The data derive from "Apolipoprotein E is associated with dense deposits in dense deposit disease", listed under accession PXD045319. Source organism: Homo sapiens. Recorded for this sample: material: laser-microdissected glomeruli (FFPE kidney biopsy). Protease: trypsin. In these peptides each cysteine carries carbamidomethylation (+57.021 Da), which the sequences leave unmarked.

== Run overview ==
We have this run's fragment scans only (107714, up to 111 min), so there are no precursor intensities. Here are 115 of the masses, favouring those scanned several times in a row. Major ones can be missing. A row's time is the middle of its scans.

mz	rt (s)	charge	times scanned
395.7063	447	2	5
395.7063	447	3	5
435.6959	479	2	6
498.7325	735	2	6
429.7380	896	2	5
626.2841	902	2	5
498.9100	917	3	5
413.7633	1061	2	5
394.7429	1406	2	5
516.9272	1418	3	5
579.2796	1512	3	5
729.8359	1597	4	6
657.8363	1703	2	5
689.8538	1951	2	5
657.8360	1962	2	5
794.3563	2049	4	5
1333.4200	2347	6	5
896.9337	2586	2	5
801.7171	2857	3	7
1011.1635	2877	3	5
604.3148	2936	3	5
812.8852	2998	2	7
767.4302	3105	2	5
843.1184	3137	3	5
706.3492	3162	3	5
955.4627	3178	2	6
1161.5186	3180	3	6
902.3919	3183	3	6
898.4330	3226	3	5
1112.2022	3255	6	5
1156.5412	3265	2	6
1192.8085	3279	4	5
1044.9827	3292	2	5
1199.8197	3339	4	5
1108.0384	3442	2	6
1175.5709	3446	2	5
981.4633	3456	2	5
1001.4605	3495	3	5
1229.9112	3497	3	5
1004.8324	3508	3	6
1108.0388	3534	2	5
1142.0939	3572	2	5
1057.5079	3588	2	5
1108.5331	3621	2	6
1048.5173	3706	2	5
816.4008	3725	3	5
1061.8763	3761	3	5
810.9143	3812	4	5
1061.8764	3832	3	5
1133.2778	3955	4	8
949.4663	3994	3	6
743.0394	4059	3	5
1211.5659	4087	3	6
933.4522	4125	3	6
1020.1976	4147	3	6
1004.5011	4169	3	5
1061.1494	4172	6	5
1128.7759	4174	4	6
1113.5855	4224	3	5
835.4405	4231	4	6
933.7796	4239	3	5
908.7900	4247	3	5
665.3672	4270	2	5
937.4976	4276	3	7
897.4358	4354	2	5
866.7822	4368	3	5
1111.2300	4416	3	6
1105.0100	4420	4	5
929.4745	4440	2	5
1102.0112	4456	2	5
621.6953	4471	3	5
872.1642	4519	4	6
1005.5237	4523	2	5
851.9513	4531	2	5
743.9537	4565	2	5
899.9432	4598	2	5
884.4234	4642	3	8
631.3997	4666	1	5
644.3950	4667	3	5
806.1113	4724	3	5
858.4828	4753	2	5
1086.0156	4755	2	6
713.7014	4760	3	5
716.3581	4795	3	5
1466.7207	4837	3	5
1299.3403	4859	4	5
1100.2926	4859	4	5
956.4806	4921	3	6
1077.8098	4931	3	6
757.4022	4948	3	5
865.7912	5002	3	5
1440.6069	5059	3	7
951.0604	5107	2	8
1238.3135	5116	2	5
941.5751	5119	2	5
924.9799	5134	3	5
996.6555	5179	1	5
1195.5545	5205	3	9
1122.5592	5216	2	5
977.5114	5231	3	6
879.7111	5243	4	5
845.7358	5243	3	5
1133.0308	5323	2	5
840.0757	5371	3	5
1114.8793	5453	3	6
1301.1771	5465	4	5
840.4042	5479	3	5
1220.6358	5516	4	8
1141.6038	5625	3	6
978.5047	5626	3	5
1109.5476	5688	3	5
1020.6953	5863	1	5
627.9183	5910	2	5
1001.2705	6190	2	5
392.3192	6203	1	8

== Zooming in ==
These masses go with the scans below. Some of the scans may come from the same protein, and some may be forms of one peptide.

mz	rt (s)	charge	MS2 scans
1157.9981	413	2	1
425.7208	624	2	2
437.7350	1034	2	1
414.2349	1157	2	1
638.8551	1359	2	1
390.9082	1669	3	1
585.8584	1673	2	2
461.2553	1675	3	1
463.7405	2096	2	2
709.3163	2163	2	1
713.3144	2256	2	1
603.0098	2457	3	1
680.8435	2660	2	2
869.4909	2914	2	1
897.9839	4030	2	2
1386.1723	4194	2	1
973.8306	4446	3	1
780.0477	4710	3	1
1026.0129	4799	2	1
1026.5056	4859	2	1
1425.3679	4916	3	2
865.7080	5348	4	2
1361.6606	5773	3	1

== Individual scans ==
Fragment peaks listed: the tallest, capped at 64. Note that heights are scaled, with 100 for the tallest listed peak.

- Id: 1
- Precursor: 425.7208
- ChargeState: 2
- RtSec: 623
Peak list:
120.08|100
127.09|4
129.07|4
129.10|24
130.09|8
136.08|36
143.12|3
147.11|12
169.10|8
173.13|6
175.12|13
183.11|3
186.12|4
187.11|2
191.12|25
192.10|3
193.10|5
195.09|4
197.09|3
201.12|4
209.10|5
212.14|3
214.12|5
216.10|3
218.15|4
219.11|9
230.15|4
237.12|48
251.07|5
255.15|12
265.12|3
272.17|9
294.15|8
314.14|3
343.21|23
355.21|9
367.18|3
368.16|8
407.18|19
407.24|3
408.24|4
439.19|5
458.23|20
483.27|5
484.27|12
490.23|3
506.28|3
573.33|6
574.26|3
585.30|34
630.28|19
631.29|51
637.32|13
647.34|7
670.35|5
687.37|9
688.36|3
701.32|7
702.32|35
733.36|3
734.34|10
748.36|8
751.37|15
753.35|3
What each peak is: y1-H2O 129.10 | y1-NH3 130.09 | y1 147.11 | a2 186.12 | b2-NH3 197.09 | b2 214.12 | y2-CH4SO 230.15 | y2 294.15 | y6-H2O²⁺ 367.18 | y5-CH4SO 573.33 | y5 637.32 | y6-CH4SO 687.37 | y6-H2O 733.36 | y6-NH3 734.34 | y6 751.37
Candidate: VNTELM[Oxidation]K
Probability correct: 0.90
Source protein: Tripeptidyl-peptidase 1 (TPP1, O14773)

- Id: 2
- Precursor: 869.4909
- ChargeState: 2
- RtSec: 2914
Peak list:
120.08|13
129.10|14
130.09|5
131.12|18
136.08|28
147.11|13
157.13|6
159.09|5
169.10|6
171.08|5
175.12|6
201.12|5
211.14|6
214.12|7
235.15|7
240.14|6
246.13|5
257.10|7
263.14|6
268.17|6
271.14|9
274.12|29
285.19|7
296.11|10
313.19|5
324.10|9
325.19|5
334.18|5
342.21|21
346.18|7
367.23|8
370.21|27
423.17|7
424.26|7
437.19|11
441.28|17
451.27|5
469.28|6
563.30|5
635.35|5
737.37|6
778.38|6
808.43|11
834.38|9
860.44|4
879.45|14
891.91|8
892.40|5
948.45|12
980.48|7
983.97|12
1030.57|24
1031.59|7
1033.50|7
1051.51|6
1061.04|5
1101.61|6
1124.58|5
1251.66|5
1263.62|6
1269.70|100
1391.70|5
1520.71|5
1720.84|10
What each peak is: a2 129.10 | y1-NH3 130.09 | y1 147.11 | b3 214.12 | int. PAA 240.14 | int. VPA 268.17 | int. GGVG 271.14 | a4 285.19 | b4 313.19 | int. GVPA 325.19 | a5 342.21 | b5 370.21 | a6 441.28 | b6-H2O 451.27 | b6 469.28 | y13²⁺ 635.35 | y10 1030.57 | y11 1101.61 | y13 1269.70
Candidate: VGGVGVPAAPSITAVTVN[Deamidated]K
Probability correct: 0.85
Source protein: Keratin, type II cuticular Hb4 (KRT84, Q9NSB2) (or a close relative), a common contaminant

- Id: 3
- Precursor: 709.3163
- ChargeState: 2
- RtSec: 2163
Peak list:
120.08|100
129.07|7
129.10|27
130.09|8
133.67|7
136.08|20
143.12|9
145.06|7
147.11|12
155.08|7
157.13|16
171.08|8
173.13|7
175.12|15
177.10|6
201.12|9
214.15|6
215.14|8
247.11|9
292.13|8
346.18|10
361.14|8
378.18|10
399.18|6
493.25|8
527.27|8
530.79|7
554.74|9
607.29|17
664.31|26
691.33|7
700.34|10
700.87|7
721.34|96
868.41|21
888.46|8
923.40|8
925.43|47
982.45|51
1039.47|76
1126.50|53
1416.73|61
What each peak is: immonium F 120.08 | b2 145.06 | y1 175.12 | b3 292.13 | y4 346.18 | b4-H2O 361.14 | y5 493.25 | y14-H2O²⁺ 554.74 | y7 607.29 | y8 664.31 | y9 721.34 | y10 868.41 | y11 925.43 | y12 982.45 | y13 1039.47 | y14 1126.50
Candidate: SGFSGGGFGGGGFGGGR
Probability correct: 0.99
Source protein: Keratin, type II cytoskeletal 2 epidermal (KRT2, P35908) (or a close relative), a common contaminant

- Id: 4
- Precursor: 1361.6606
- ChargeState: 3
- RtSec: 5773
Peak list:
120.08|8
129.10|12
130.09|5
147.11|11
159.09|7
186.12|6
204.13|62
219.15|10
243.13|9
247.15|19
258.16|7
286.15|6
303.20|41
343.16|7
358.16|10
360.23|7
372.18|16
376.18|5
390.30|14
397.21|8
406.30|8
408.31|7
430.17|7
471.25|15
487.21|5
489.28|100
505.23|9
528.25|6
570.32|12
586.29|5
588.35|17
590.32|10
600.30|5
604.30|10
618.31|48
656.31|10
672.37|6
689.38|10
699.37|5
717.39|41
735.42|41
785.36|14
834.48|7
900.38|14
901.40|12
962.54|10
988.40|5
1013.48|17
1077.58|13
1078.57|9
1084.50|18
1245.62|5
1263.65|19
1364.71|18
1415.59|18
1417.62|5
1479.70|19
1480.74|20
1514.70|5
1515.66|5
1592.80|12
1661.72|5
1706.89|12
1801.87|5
What each peak is: immonium F 120.08 | y1-H2O 129.10 | y1-NH3 130.09 | y1 147.11 | immonium W 159.09 | y2-H2O 186.12 | y2 204.13 | a2 219.15 | int. IE 243.13 | b2 247.15 | int. VW-CO 258.16 | int. VW 286.15 | y3 303.20 | int. DQV 343.16 | int. EEV 358.16 | b3 360.23 | int. IEE 372.18 | int. PGEL 397.21 | int. WDQ 430.17 | int. VIEE 471.25 | y4 489.28 | y5 588.35 | a5 590.32 | b5-H2O 600.30 | b5 618.31 | a6 689.38 | b6-H2O 699.37 | b6 717.39 | y6 735.42 | y7 834.48 | y8 962.54 | y9 1077.58 | y10-H2O 1245.62 | y10 1263.65 | y11 1364.71 | y12 1479.70 | y13 1592.80
Candidate: FVIEEVPGELM[Oxidation]QEDLATDDVMLLDTWDQVFVWVGK
Probability correct: 0.65
Other contenders: FVIEEVPGELMQEDLATDDVM[Oxidation]LLDTWDQVFVWVGK 0.35
The fragments leave the site open.
Source protein: Gelsolin (GSN, P06396)

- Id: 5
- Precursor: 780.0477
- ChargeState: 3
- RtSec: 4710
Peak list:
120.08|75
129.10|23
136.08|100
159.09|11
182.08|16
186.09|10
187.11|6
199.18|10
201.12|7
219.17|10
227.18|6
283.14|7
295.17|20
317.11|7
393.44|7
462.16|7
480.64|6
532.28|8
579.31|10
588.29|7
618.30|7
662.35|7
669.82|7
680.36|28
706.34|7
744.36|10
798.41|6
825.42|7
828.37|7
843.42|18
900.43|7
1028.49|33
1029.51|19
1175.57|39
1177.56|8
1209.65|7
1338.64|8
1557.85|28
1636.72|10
What each peak is: immonium F 120.08 | immonium Y 136.08 | y1 182.08 | int. GQ 186.09 | int. II-CO 199.18 | int. II 227.18 | y2 295.17 | int. GGDS 317.11 | b6 579.31 | b7-H2O 662.35 | b7 680.36 | b8-H2O 825.42 | b8 843.42 | b9 900.43 | b10 1028.49 | b11 1175.57 | b12 1338.64 | b16-H2O 1636.72
Candidate: VPVDPATYGQFYGGDSYIILY
Probability correct: 0.90
Source protein: Gelsolin (GSN, P06396)

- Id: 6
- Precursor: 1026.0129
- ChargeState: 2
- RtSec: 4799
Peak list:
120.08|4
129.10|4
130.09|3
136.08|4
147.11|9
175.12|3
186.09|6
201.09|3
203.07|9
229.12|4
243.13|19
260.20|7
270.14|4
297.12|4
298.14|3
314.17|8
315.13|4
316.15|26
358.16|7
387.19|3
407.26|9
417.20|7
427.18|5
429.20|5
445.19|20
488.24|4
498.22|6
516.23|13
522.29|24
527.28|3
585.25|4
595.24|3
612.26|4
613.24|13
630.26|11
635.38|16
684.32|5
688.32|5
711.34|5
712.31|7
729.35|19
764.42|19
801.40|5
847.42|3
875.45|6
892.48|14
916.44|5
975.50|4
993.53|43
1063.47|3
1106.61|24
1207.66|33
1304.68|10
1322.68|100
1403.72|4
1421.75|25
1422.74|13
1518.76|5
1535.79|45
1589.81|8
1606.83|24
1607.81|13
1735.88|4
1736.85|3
What each peak is: immonium F 120.08 | y1-H2O 129.10 | y1-NH3 130.09 | y1 147.11 | int. AN 186.09 | int. EA 201.09 | b2 203.07 | int. DL 229.12 | int. LE 243.13 | y2 260.20 | int. EAN-H2O 297.12 | b3-H2O 298.14 | int. LEA 314.17 | int. EAN 315.13 | b3 316.15 | int. DLE 358.16 | y3 407.26 | a4 417.20 | b4-H2O 427.18 | int. DLEA 429.20 | b4 445.19 | a5 488.24 | b5-H2O 498.22 | b5 516.23 | y4 522.29 | b6-H2O 612.26 | b6-NH3 613.24 | b6 630.26 | y5 635.38 | b7-H2O 711.34 | b7-NH3 712.31 | b7 729.35 | y6 764.42 | y7-NH3 875.45 | y7 892.48 | y8-H2O 975.50 | y8 993.53 | y9 1106.61 | y10 1207.66 | y11-H2O 1304.68 | y11 1322.68 | y12 1421.75 | y13-NH3 1518.76 | y13 1535.79 | y14-NH3 1589.81 | y14 1606.83 | y15 1735.88
Candidate: SDLEANVDTLTQEIDFLK
Probability correct: 0.99
Source protein: Keratin, type II cuticular Hb4 (KRT84, Q9NSB2) (or a close relative), a common contaminant

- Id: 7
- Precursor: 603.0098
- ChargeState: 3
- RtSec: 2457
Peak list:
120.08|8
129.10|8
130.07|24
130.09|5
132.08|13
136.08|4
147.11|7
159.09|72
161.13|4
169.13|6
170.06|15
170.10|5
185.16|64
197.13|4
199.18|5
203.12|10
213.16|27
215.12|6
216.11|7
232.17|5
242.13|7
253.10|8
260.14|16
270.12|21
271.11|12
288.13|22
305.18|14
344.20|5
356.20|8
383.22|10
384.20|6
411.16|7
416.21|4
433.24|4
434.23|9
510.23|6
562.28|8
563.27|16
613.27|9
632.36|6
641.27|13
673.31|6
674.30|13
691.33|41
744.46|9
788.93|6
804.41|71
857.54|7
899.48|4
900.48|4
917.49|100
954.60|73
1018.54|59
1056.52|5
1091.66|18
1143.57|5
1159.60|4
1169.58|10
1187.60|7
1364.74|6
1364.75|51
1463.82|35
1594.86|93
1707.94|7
What each peak is: y1-H2O 129.10 | y1-NH3 130.09 | y1 147.11 | a2 185.16 | b2 213.16 | b3 344.20 | int. TGDH 411.16 | y12²⁺ 632.36 | y7 744.46 | y15-H2O²⁺ 788.93 | y8 857.54 | y9 954.60 | y10 1091.66 | y13 1364.75 | y14 1463.82 | y15 1594.86 | y16 1707.94
Candidate: VIMVTGDHPITAK[Acetyl]AIAK
Probability correct: 0.80
Source protein: Sodium/potassium-transporting ATPase subunit alpha-1 (ATP1A1, P05023) (or a close relative), if the peptide is right

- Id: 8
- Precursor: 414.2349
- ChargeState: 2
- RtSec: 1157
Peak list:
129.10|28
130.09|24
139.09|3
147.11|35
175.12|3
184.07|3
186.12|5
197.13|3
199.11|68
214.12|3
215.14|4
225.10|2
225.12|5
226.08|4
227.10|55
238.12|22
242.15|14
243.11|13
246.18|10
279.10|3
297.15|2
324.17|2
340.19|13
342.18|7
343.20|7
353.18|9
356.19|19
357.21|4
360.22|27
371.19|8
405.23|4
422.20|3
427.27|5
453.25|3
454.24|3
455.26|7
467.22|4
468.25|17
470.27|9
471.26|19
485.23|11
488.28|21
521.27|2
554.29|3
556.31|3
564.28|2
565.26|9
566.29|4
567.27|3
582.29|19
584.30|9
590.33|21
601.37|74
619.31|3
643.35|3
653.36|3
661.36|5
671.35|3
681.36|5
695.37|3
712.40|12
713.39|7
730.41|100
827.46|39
What each peak is: y1-H2O 129.10 | y1-NH3 130.09 | y1 147.11 | int. NV-CO 186.12 | a2 199.11 | int. NV 214.12 | b2 227.10 | int. IQ 242.15 | int. QN 243.11 | y2 246.18 | b3 340.19 | int. QNV 342.18 | y3-NH3 343.20 | int. EIQ-H2O 353.18 | int. IQN 356.19 | y3 360.22 | int. EIQ 371.19 | p-H2O²⁺ 405.23 | int. IQNV 455.26 | b4 468.25 | y4-H2O 470.27 | y4-NH3 471.26 | int. EIQN 485.23 | y4 488.28 | a5 554.29 | b5-H2O 564.28 | b5-NH3 565.26 | b5 582.29 | y5 601.37 | a6 653.36 | b6 681.36 | y6-H2O 712.40 | y6-NH3 713.39 | y6 730.41 | p 827.46
Candidate: PEIQNVK
Probability correct: 0.99
Source protein: Keratin, type II cytoskeletal 2 epidermal (KRT2, P35908) (or a close relative), a common contaminant

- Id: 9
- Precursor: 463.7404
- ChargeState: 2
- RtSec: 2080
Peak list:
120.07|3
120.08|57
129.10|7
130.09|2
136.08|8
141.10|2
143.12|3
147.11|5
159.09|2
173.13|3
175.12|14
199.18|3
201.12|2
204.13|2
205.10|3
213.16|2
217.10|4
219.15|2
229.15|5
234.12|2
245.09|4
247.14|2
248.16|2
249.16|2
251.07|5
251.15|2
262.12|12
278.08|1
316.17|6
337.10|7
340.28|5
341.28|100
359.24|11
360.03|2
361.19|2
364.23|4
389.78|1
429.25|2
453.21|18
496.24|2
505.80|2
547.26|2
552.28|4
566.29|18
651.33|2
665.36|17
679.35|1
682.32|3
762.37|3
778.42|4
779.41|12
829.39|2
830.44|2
What each peak is: immonium F 120.08 | immonium Y 136.08 | y1 175.12 | int. VL 213.16 | a2 234.12 | b2-NH3 245.09 | b2 262.12 | b3 361.19 | y3 453.21 | y4 566.29 | y5 665.36 | y6-NH3 762.37 | y6 779.41
Candidate: FNVLYDR
Probability correct: 0.99
Source protein: COP9 signalosome complex subunit 6 (COPS6, Q7L5N1)

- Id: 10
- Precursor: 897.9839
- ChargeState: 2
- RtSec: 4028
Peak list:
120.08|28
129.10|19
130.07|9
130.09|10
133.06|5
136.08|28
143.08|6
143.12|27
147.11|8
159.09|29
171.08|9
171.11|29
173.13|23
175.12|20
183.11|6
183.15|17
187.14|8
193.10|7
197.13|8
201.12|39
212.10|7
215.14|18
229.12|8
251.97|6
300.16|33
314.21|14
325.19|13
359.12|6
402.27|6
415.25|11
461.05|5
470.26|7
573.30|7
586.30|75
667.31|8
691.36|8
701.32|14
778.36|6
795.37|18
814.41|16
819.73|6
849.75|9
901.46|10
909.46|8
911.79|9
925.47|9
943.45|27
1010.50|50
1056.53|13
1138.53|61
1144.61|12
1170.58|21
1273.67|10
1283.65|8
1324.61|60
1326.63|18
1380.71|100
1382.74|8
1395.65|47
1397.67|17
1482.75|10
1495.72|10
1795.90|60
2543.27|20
What each peak is: a2 173.13 | y1 175.12 | b2-H2O 183.11 | b2 201.12 | b3 314.21 | int. PLN 325.19 | b4 415.25 | int. LNLE 470.26 | y5 586.30 | y6 701.32 | y7 814.41 | y8 943.45 | y9 1056.53 | y10 1170.58 | y11 1283.65 | y12 1380.71
Candidate: SLLTPLNLEIDPNAQ[Deamidated]R
Probability correct: 0.55
Other contenders: SLLTPLNLEIDPN[Deamidated]AQR 0.40
The fragments leave the site open.
Source protein: Keratin, type II cuticular Hb4 (KRT84, Q9NSB2) (or a close relative), a common contaminant

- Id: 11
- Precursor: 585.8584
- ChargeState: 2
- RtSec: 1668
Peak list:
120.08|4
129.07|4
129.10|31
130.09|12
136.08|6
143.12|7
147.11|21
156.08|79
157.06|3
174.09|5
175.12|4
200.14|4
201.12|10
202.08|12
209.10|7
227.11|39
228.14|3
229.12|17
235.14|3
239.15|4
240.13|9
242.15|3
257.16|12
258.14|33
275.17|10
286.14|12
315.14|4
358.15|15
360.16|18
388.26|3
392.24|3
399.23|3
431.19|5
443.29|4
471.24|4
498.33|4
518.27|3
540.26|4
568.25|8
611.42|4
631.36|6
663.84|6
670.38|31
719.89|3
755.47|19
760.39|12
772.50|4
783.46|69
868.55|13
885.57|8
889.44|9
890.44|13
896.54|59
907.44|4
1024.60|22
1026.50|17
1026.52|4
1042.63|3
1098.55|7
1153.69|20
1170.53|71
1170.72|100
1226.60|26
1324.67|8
What each peak is: y1-H2O 129.10 | y1-NH3 130.09 | immonium K(ac) 143.12 | y1 147.11 | b2-H2O 240.13 | y2-H2O 257.16 | b2 258.14 | y2 275.17 | y3 388.26 | b6²⁺ 392.24 | b5 670.38 | a6 755.47 | b6 783.46 | a7 868.55 | b7 896.54 | b8 1024.60
Candidate: KELK[Acetyl]ELIQK
Probability correct: 0.90
Source protein: Protein S100-A6 (S100A6, P06703)

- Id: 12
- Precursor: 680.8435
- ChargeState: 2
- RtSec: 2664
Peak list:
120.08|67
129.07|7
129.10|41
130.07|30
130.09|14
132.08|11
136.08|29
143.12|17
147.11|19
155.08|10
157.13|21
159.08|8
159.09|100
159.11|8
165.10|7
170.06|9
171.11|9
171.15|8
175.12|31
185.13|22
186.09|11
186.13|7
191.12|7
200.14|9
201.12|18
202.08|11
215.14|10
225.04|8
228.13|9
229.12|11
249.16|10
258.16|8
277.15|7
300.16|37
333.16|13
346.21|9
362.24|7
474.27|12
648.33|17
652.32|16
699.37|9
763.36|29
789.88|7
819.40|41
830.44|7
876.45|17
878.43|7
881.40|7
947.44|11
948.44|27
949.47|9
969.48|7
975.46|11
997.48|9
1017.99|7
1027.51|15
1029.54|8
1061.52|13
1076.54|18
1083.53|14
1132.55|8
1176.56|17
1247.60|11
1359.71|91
What each peak is: y1-H2O 129.10 | y1-NH3 130.09 | y1 147.11 | a2 157.13 | b2 185.13 | y2-H2O 200.14 | y2-NH3 201.12 | b3 300.16 | y3 346.21 | y7 819.40 | y8 948.44 | y10 1176.56 | y11 1247.60
Candidate: LADLECALQ[Deamidated]QAK
Probability correct: 0.60
Other contenders: LADLECALQQ[Deamidated]AK 0.05
The fragments leave the site open.
Source protein: Keratin, type II cuticular Hb4 (KRT84, Q9NSB2) (or a close relative), a common contaminant, if the peptide is right

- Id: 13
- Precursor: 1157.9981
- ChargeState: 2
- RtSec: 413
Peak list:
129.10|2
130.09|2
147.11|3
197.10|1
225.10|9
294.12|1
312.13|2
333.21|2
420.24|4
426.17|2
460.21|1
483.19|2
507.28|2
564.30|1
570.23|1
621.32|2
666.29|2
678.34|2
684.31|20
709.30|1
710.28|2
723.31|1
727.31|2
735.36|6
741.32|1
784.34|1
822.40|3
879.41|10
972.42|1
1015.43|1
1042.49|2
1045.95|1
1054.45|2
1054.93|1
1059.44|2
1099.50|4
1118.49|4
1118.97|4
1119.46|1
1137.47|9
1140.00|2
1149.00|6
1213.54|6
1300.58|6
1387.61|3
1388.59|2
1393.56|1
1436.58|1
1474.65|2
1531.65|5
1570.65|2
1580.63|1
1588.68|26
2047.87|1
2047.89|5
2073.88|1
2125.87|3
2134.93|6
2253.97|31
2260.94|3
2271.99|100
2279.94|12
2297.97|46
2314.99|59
What each peak is: y1-H2O 129.10 | y1-NH3 130.09 | y1 147.11 | a2 197.10 | b2 225.10 | b3-H2O 294.12 | b3 312.13 | y3 333.21 | y4 420.24 | b5 426.17 | b6 483.19 | y5 507.28 | y6 564.30 | b7 570.23 | y7 621.32 | y8 678.34 | b8-H2O 709.30 | b8-NH3 710.28 | b8 727.31 | y9 735.36 | b9 784.34 | y10 822.40 | y11 879.41 | b12 1015.43 | y12 1042.49 | y26²⁺ 1045.95 | y13 1099.50 | p-H2O²⁺ 1149.00 | y15 1213.54 | y16 1300.58 | y17 1387.61 | b17 1436.58 | y18 1474.65 | y19 1531.65 | y20-H2O 1570.65 | b19 1580.63 | y20 1588.68 | y26-NH3 2073.88 | p 2314.99
Candidate: HSSGGGSR[Deamidated]GGSSSGGGYGSGGGGSSSVK
Probability correct: 0.90
Source protein: Keratin, type II cytoskeletal 2 epidermal (KRT2, P35908) (or a close relative), a common contaminant

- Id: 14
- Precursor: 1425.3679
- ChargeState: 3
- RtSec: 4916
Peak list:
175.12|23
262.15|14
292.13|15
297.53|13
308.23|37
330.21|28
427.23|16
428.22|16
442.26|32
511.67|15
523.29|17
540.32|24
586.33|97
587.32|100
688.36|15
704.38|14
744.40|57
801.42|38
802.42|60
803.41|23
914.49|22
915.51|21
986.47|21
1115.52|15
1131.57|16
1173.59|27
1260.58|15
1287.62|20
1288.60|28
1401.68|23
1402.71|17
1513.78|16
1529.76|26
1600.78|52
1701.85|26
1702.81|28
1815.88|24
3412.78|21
What each peak is: y1 175.12 | y2 262.15 | b4 427.23 | int. AQLD 428.22 | b5-NH3 523.29 | b5 540.32 | y5 587.32 | y6 688.36 | y8 802.42 | y9 915.51 | b8-NH3 986.47 | b9 1131.57 | y11 1173.59 | y12 1288.60 | y13 1401.68 | y14 1529.76 | y15 1600.78 | y16 1701.85
Candidate: QGQIIYNWQGAQSTQDEVAASAILTAQLDEELGGTPVQ[Deamidated]SR
Probability correct: 0.85
Source protein: Gelsolin (GSN, P06396)

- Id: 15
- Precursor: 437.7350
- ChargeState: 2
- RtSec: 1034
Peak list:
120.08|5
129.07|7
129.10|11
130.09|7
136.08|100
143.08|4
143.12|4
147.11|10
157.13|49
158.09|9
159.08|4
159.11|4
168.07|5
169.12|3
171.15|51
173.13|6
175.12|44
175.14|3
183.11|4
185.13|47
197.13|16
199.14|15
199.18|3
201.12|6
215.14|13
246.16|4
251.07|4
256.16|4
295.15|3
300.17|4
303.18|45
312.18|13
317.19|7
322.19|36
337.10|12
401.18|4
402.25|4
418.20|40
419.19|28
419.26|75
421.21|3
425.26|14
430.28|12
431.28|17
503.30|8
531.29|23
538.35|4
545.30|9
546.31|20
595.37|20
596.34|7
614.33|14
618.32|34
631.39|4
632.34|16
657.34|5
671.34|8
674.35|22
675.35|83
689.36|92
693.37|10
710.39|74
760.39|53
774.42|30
What each peak is: y1-NH3 158.09 | a2 173.13 | y1 175.12 | b2-H2O 183.11 | b2 201.12 | y2 246.16 | y3-NH3 300.17 | y3 317.19 | y4 430.28 | y5 545.30 | y6 674.35
Candidate: TVEDIAAR
Probability correct: 0.90
Source protein: Sodium/potassium-transporting ATPase subunit alpha-1 (ATP1A1, P05023) (or a close relative)

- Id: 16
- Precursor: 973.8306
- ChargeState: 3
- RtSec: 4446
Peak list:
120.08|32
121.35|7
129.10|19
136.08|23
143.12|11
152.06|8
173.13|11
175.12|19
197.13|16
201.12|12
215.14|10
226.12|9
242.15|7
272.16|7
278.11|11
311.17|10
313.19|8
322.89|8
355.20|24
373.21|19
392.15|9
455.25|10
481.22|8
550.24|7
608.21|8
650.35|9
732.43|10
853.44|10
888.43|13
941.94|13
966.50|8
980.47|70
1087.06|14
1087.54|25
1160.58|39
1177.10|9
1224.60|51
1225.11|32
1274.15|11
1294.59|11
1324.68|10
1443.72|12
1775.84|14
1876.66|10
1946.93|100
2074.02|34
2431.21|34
What each peak is: immonium F 120.08 | immonium Y 136.08 | int. TV-CO 173.13 | y1 175.12 | int. LT-H2O 197.13 | int. TV 201.12 | int. LT 215.14 | b3 272.16 | b4-H2O 355.20 | b4 373.21 | y14²⁺ 888.43 | y8 980.47 | y18²⁺ 1087.06 | y19²⁺ 1160.58 | y20²⁺ 1224.60 | y21²⁺ 1274.15 | y22²⁺ 1324.68 | y14 1775.84 | y17 2074.02 | y20-NH3 2431.21
Candidate: SALTVQFVQGIFVEK[Methyl]YDPTIEDSYR
Probability correct: 0.25
Other contenders: SALTVQFVQGIFVE[Methyl]KYDPTIEDSYR 0.05; SALTVQFVQGIFVEKYD[Methyl]PTIEDSYR 0.05
The fragments leave the site open.
Source protein: Ras-related protein Rap-1b (RAP1B, P61224) (or a close relative), if the peptide is right

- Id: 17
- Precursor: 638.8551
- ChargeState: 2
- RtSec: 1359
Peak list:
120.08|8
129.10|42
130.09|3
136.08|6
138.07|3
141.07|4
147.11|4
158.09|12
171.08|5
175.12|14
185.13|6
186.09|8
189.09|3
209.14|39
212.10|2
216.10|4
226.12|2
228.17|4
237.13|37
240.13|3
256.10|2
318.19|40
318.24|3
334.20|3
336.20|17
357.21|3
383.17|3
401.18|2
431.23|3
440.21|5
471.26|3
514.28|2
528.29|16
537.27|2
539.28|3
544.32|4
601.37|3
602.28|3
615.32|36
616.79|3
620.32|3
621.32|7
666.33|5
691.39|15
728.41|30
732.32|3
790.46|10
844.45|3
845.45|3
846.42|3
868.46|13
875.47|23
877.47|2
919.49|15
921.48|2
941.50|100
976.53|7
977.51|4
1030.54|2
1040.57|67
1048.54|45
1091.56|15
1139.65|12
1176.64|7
What each peak is: y1-NH3 158.09 | y1 175.12 | a2 209.14 | int. PN 212.10 | b2 237.13 | b3-H2O 318.19 | b3 336.20 | y8²⁺ 471.26 | int. PNEVV 539.28 | y5 601.37 | y7 844.45 | y8 941.50 | y9 1040.57 | y10 1139.65
Candidate: HVVPNEVVVQ[Deamidated]R
Probability correct: 0.70
Other contenders: HVVPN[Deamidated]EVVVQR 0.20
The fragments leave the site open.
Source protein: Gelsolin (GSN, P06396)

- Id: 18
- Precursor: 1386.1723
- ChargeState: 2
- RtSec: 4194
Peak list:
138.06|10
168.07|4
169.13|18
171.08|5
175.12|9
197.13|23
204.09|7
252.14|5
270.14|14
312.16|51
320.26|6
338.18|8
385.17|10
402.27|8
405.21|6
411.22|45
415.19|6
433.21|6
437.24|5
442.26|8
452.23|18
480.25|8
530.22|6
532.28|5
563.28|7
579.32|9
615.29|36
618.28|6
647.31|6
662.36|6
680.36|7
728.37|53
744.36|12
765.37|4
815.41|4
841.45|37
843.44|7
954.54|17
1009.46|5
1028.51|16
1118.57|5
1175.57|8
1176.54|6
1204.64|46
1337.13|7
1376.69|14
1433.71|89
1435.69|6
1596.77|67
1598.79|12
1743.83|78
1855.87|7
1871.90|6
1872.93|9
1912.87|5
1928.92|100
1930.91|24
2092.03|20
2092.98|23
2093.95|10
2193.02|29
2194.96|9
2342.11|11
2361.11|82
Relative to scan 5, this peptide measures about 433.21 Da heavier. The peaks in common include scan 5's b6, b7, b10 and b11. Shifted by that mass: that scan's y1 to 615.29 (y4 here), y2 to 728.37 (y5 here).
What each peak is: a2 169.13 | y1 175.12 | b2 197.13 | int. PAT-H2O 252.14 | int. PAT 270.14 | int. PVD 312.16 | y2 338.18 | int. DPAT 385.17 | b4 411.22 | int. PATY 433.21 | y3 452.23 | int. PVDPA 480.25 | b6 579.32 | y4 615.29 | b7-H2O 662.36 | b7 680.36 | y5 728.37 | y6 841.45 | y7 954.54 | b10 1028.51 | b11 1175.57 | y9 1204.64 | y11 1376.69 | y12 1433.71 | y13 1596.77 | y14 1743.83 | y15 1871.90 | b18-H2O 1912.87 | y16 1928.92 | y18 2193.02 | y20 2361.11
Candidate: VPVDPATYGQFYGGDSYIILYNYR
Probability correct: 0.98
Source protein: Gelsolin (GSN, P06396)

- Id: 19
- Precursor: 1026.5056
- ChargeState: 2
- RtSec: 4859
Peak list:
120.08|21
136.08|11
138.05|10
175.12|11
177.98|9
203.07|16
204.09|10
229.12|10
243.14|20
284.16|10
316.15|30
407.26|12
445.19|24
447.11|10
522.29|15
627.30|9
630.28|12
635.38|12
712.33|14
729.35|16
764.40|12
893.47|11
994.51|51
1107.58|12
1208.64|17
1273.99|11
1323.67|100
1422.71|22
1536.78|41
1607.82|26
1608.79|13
Compared with scan 6, the neutral mass is about 0.99 Da heavier. Recurring here: that scan's b3, b4, b6, b7, y3, y4, y5 and y6. Shifted by that mass: scan 6's y7 to 893.47, y8 to 994.51, y9 to 1107.58, y10 to 1208.64, y11 to 1323.67.
What each peak is: immonium F 120.08 | b2 203.07 | int. DL 229.12 | int. LE 243.14 | b3 316.15 | y3 407.26 | b4 445.19 | y4 522.29 | b6 630.28 | y5 635.38 | b7-NH3 712.33 | b7 729.35 | y6 764.40 | y7 893.47 | y8 994.51 | y9 1107.58 | y10 1208.64 | y11 1323.67 | y12 1422.71 | y13 1536.78 | y14 1607.82
Candidate: SDLEANVDTLTQ[Deamidated]EIDFLK
Probability correct: 0.98
Source protein: Keratin, type II cuticular Hb4 (KRT84, Q9NSB2) (or a close relative), a common contaminant

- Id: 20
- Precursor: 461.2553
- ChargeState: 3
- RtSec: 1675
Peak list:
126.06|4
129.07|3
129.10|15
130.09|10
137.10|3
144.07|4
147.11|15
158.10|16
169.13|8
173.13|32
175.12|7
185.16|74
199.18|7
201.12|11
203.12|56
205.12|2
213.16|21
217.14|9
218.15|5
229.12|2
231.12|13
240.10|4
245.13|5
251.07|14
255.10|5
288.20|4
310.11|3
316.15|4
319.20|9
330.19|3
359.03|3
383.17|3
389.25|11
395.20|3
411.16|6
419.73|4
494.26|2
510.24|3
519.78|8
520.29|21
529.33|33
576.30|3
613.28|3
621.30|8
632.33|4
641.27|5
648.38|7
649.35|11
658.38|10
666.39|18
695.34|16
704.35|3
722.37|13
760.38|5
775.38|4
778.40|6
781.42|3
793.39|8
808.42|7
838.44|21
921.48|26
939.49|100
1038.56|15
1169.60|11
What each peak is: y1-H2O 129.10 | y1-NH3 130.09 | y1 147.11 | a2 185.16 | y2-NH3 201.12 | int. MV-CO 203.12 | b2 213.16 | int. IM-CO 217.14 | y2 218.15 | int. MV 231.12 | int. IM 245.13 | int. GDH 310.11 | y3 319.20 | int. TGDH 411.16 | y8²⁺ 419.73 | y10²⁺ 519.78 | y5 529.33 | y11-H2O²⁺ 576.30 | y6-H2O 648.38 | y6 666.39 | y7 781.42 | y8 838.44 | y9-H2O 921.48 | y9 939.49 | y10 1038.56 | y11 1169.60
Candidate: VIMVTGDHPITAK
Probability correct: 0.99
Source protein: Sodium/potassium-transporting ATPase subunit alpha-1 (ATP1A1, P05023) (or a close relative)

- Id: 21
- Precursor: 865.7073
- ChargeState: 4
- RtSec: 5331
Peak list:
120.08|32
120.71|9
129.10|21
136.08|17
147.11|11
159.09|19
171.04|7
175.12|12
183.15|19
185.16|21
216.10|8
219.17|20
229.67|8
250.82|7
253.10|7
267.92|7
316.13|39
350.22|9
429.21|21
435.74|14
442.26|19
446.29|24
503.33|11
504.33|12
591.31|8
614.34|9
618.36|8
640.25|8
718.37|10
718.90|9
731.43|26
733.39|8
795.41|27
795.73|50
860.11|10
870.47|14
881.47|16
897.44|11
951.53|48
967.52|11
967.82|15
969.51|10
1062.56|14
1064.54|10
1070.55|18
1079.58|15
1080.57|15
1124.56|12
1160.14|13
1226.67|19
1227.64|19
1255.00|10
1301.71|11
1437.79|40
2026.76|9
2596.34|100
What each peak is: immonium F 120.08 | immonium Y 136.08 | immonium W 159.09 | y1 175.12 | b2 316.13 | b3 429.21 | y4 503.33 | y5 618.36 | y12²⁺ 718.90 | y6 731.43 | y8 951.53 | y9-NH3 1062.56 | y9 1079.58 | y10 1226.67
Candidate: WELLQQMN[Deamidated]VGTRPINLEPIFQGYIDSLKR
Probability correct: 0.20
Other contenders: WELLQQMNVGTRPIN[Deamidated]LEPIFQGYIDSLKR 0.20; WELLQ[Deamidated]QMNVGTRPINLEPIFQGYIDSLKR 0.15; WELLQQ[Deamidated]MNVGTRPINLEPIFQGYIDSLKR 0.15
The fragments leave the site open.
Source protein: Keratin, type II cytoskeletal 2 epidermal (KRT2, P35908) (or a close relative), a common contaminant, if the peptide is right

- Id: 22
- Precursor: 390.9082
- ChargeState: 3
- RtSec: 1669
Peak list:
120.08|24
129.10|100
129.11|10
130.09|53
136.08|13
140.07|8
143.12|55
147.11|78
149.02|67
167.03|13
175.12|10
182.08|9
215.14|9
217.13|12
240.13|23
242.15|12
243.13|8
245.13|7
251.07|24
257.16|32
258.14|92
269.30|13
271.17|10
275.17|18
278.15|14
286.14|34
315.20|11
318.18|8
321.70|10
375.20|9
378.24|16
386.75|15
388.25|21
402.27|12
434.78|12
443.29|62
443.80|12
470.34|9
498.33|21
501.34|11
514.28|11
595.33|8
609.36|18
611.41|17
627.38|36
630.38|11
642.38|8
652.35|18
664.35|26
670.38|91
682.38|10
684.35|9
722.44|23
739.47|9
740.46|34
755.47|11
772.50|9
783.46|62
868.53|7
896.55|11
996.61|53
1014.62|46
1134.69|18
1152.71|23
What each peak is: y1-H2O 129.10 | y1-NH3 130.09 | a1 143.12 | y1 147.11 | y2-H2O 257.16 | y2-NH3 258.14 | b4²⁺ 271.17 | y2 275.17 | y3 388.25 | y4 501.34 | y5 630.38 | a5 642.38 | b5 670.38 | b6 783.46 | b7 896.55
Candidate: K[Acetyl]ELKELIQK
Probability correct: 0.45
Other contenders: KELK[Acetyl]ELIQK 0.40
The fragments leave the site open.
Source protein: Protein S100-A6 (S100A6, P06703)

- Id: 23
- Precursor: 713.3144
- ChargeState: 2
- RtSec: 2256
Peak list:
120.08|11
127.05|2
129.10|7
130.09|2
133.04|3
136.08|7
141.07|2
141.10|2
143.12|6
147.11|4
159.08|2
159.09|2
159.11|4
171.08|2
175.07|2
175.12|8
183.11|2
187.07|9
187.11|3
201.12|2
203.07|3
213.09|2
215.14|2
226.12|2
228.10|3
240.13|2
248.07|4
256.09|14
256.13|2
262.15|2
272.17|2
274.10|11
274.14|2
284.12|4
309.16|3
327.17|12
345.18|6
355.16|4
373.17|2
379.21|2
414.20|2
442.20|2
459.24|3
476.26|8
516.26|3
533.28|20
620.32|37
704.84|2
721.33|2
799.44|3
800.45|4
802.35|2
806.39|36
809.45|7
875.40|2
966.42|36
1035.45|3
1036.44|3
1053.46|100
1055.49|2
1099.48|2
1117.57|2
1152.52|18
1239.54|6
What each peak is: immonium F 120.08 | immonium C(cam) 133.04 | a2 159.08 | immonium W 159.09 | int. SV-CO 159.11 | int. N[Deamidated]S-CO 175.07 | y1 175.12 | b2 187.07 | int. SV 187.11 | int. N[Deamidated]S 203.07 | int. SC 248.07 | b3-H2O 256.09 | b3 274.10 | int. SVS 274.14 | a4 345.18 | b4-H2O 355.16 | b4 373.17 | y3 379.21 | b5-H2O 442.20 | y4-NH3 459.24 | y4 476.26 | y5 533.28 | y6 620.32 | y7 806.39 | y8 966.42 | y9-H2O 1035.45 | y9 1053.46 | y10 1152.52
Candidate: AN[Deamidated]SVSCWSGPGFR
Probability correct: 0.98
Source protein: Keratin, type II cuticular Hb4 (KRT84, Q9NSB2) (or a close relative), a common contaminant

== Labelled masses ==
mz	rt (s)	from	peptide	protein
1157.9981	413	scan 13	HSSGGGSR[Deamidated]GGSSSGGGYGSGGGGSSSVK	KRT2 (or a close relative), a contaminant
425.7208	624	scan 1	VNTELM[Oxidation]K	TPP1
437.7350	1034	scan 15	TVEDIAAR	ATP1A1 (or a close relative)
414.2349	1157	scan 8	PEIQNVK	KRT2 (or a close relative), a contaminant
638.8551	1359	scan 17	HVVPNEVVVQ[Deamidated]R (site uncertain)	GSN
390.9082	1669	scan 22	K[Acetyl]ELKELIQK (site uncertain)	S100A6
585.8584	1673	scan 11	KELK[Acetyl]ELIQK	S100A6
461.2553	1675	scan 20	VIMVTGDHPITAK	ATP1A1 (or a close relative)
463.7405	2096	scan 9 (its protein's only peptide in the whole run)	FNVLYDR	COPS6 (rests on one peptide)
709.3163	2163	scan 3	SGFSGGGFGGGGFGGGR	KRT2 (or a close relative), a contaminant
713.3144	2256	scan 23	AN[Deamidated]SVSCWSGPGFR	KRT84 (or a close relative), a contaminant
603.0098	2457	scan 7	VIMVTGDHPITAK[Acetyl]AIAK (uncertain)	ATP1A1 (or a close relative), if the peptide is right
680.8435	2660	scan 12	LADLECALQ[Deamidated]QAK (uncertain)	KRT84 (or a close relative), a contaminant, if the peptide is right
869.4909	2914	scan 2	VGGVGVPAAPSITAVTVN[Deamidated]K	KRT84 (or a close relative), a contaminant
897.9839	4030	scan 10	SLLTPLNLEIDPNAQ[Deamidated]R (site uncertain)	KRT84 (or a close relative), a contaminant
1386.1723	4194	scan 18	VPVDPATYGQFYGGDSYIILYNYR	GSN
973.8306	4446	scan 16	SALTVQFVQGIFVEK[Methyl]YDPTIEDSYR (only a guess)	RAP1B (or a close relative), if the peptide is right
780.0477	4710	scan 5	VPVDPATYGQFYGGDSYIILY	GSN
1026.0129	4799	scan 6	SDLEANVDTLTQEIDFLK	KRT84 (or a close relative), a contaminant
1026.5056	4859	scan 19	SDLEANVDTLTQ[Deamidated]EIDFLK	KRT84 (or a close relative), a contaminant
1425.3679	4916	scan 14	QGQIIYNWQGAQSTQDEVAASAILTAQLDEELGGTPVQ[Deamidated]SR	GSN
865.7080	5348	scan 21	WELLQQMN[Deamidated]VGTRPINLEPIFQGYIDSLKR (only a guess)	KRT2 (or a close relative), a contaminant, if the peptide is right
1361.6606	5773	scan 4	FVIEEVPGELM[Oxidation]QEDLATDDVMLLDTWDQVFVWVGK (site uncertain)	GSN

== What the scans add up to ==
- Scans 2, 6, 10, 19 and 23: 4 peptides of Keratin, type II cuticular Hb4 (KRT84, Q9NSB2), a common contaminant. These scans cover residues 33-45, 126-160 and 282-299 of its 600 residues. Scan 12 may belong here too.
- Scans 3, 8 and 13: 3 peptides of Keratin, type II cytoskeletal 2 epidermal (KRT2, P35908), a common contaminant. These scans cover residues 106-122, 169-175 and 596-623 of its 639 residues. Scan 21 may belong here too.
- Scans 4, 5, 14, 17 and 18: 5 peptides of Gelsolin (GSN, P06396). These scans cover residues 178-188, 458-481, 486-525 and 679-713 of its 782 residues.
- Scans 15 and 20: 2 peptides of Sodium/potassium-transporting ATPase subunit alpha-1 (ATP1A1, P05023). These scans cover residues 613-625 and 640-647 of its 1023 residues. Each could also come from a close relative. Scan 7 may belong here too.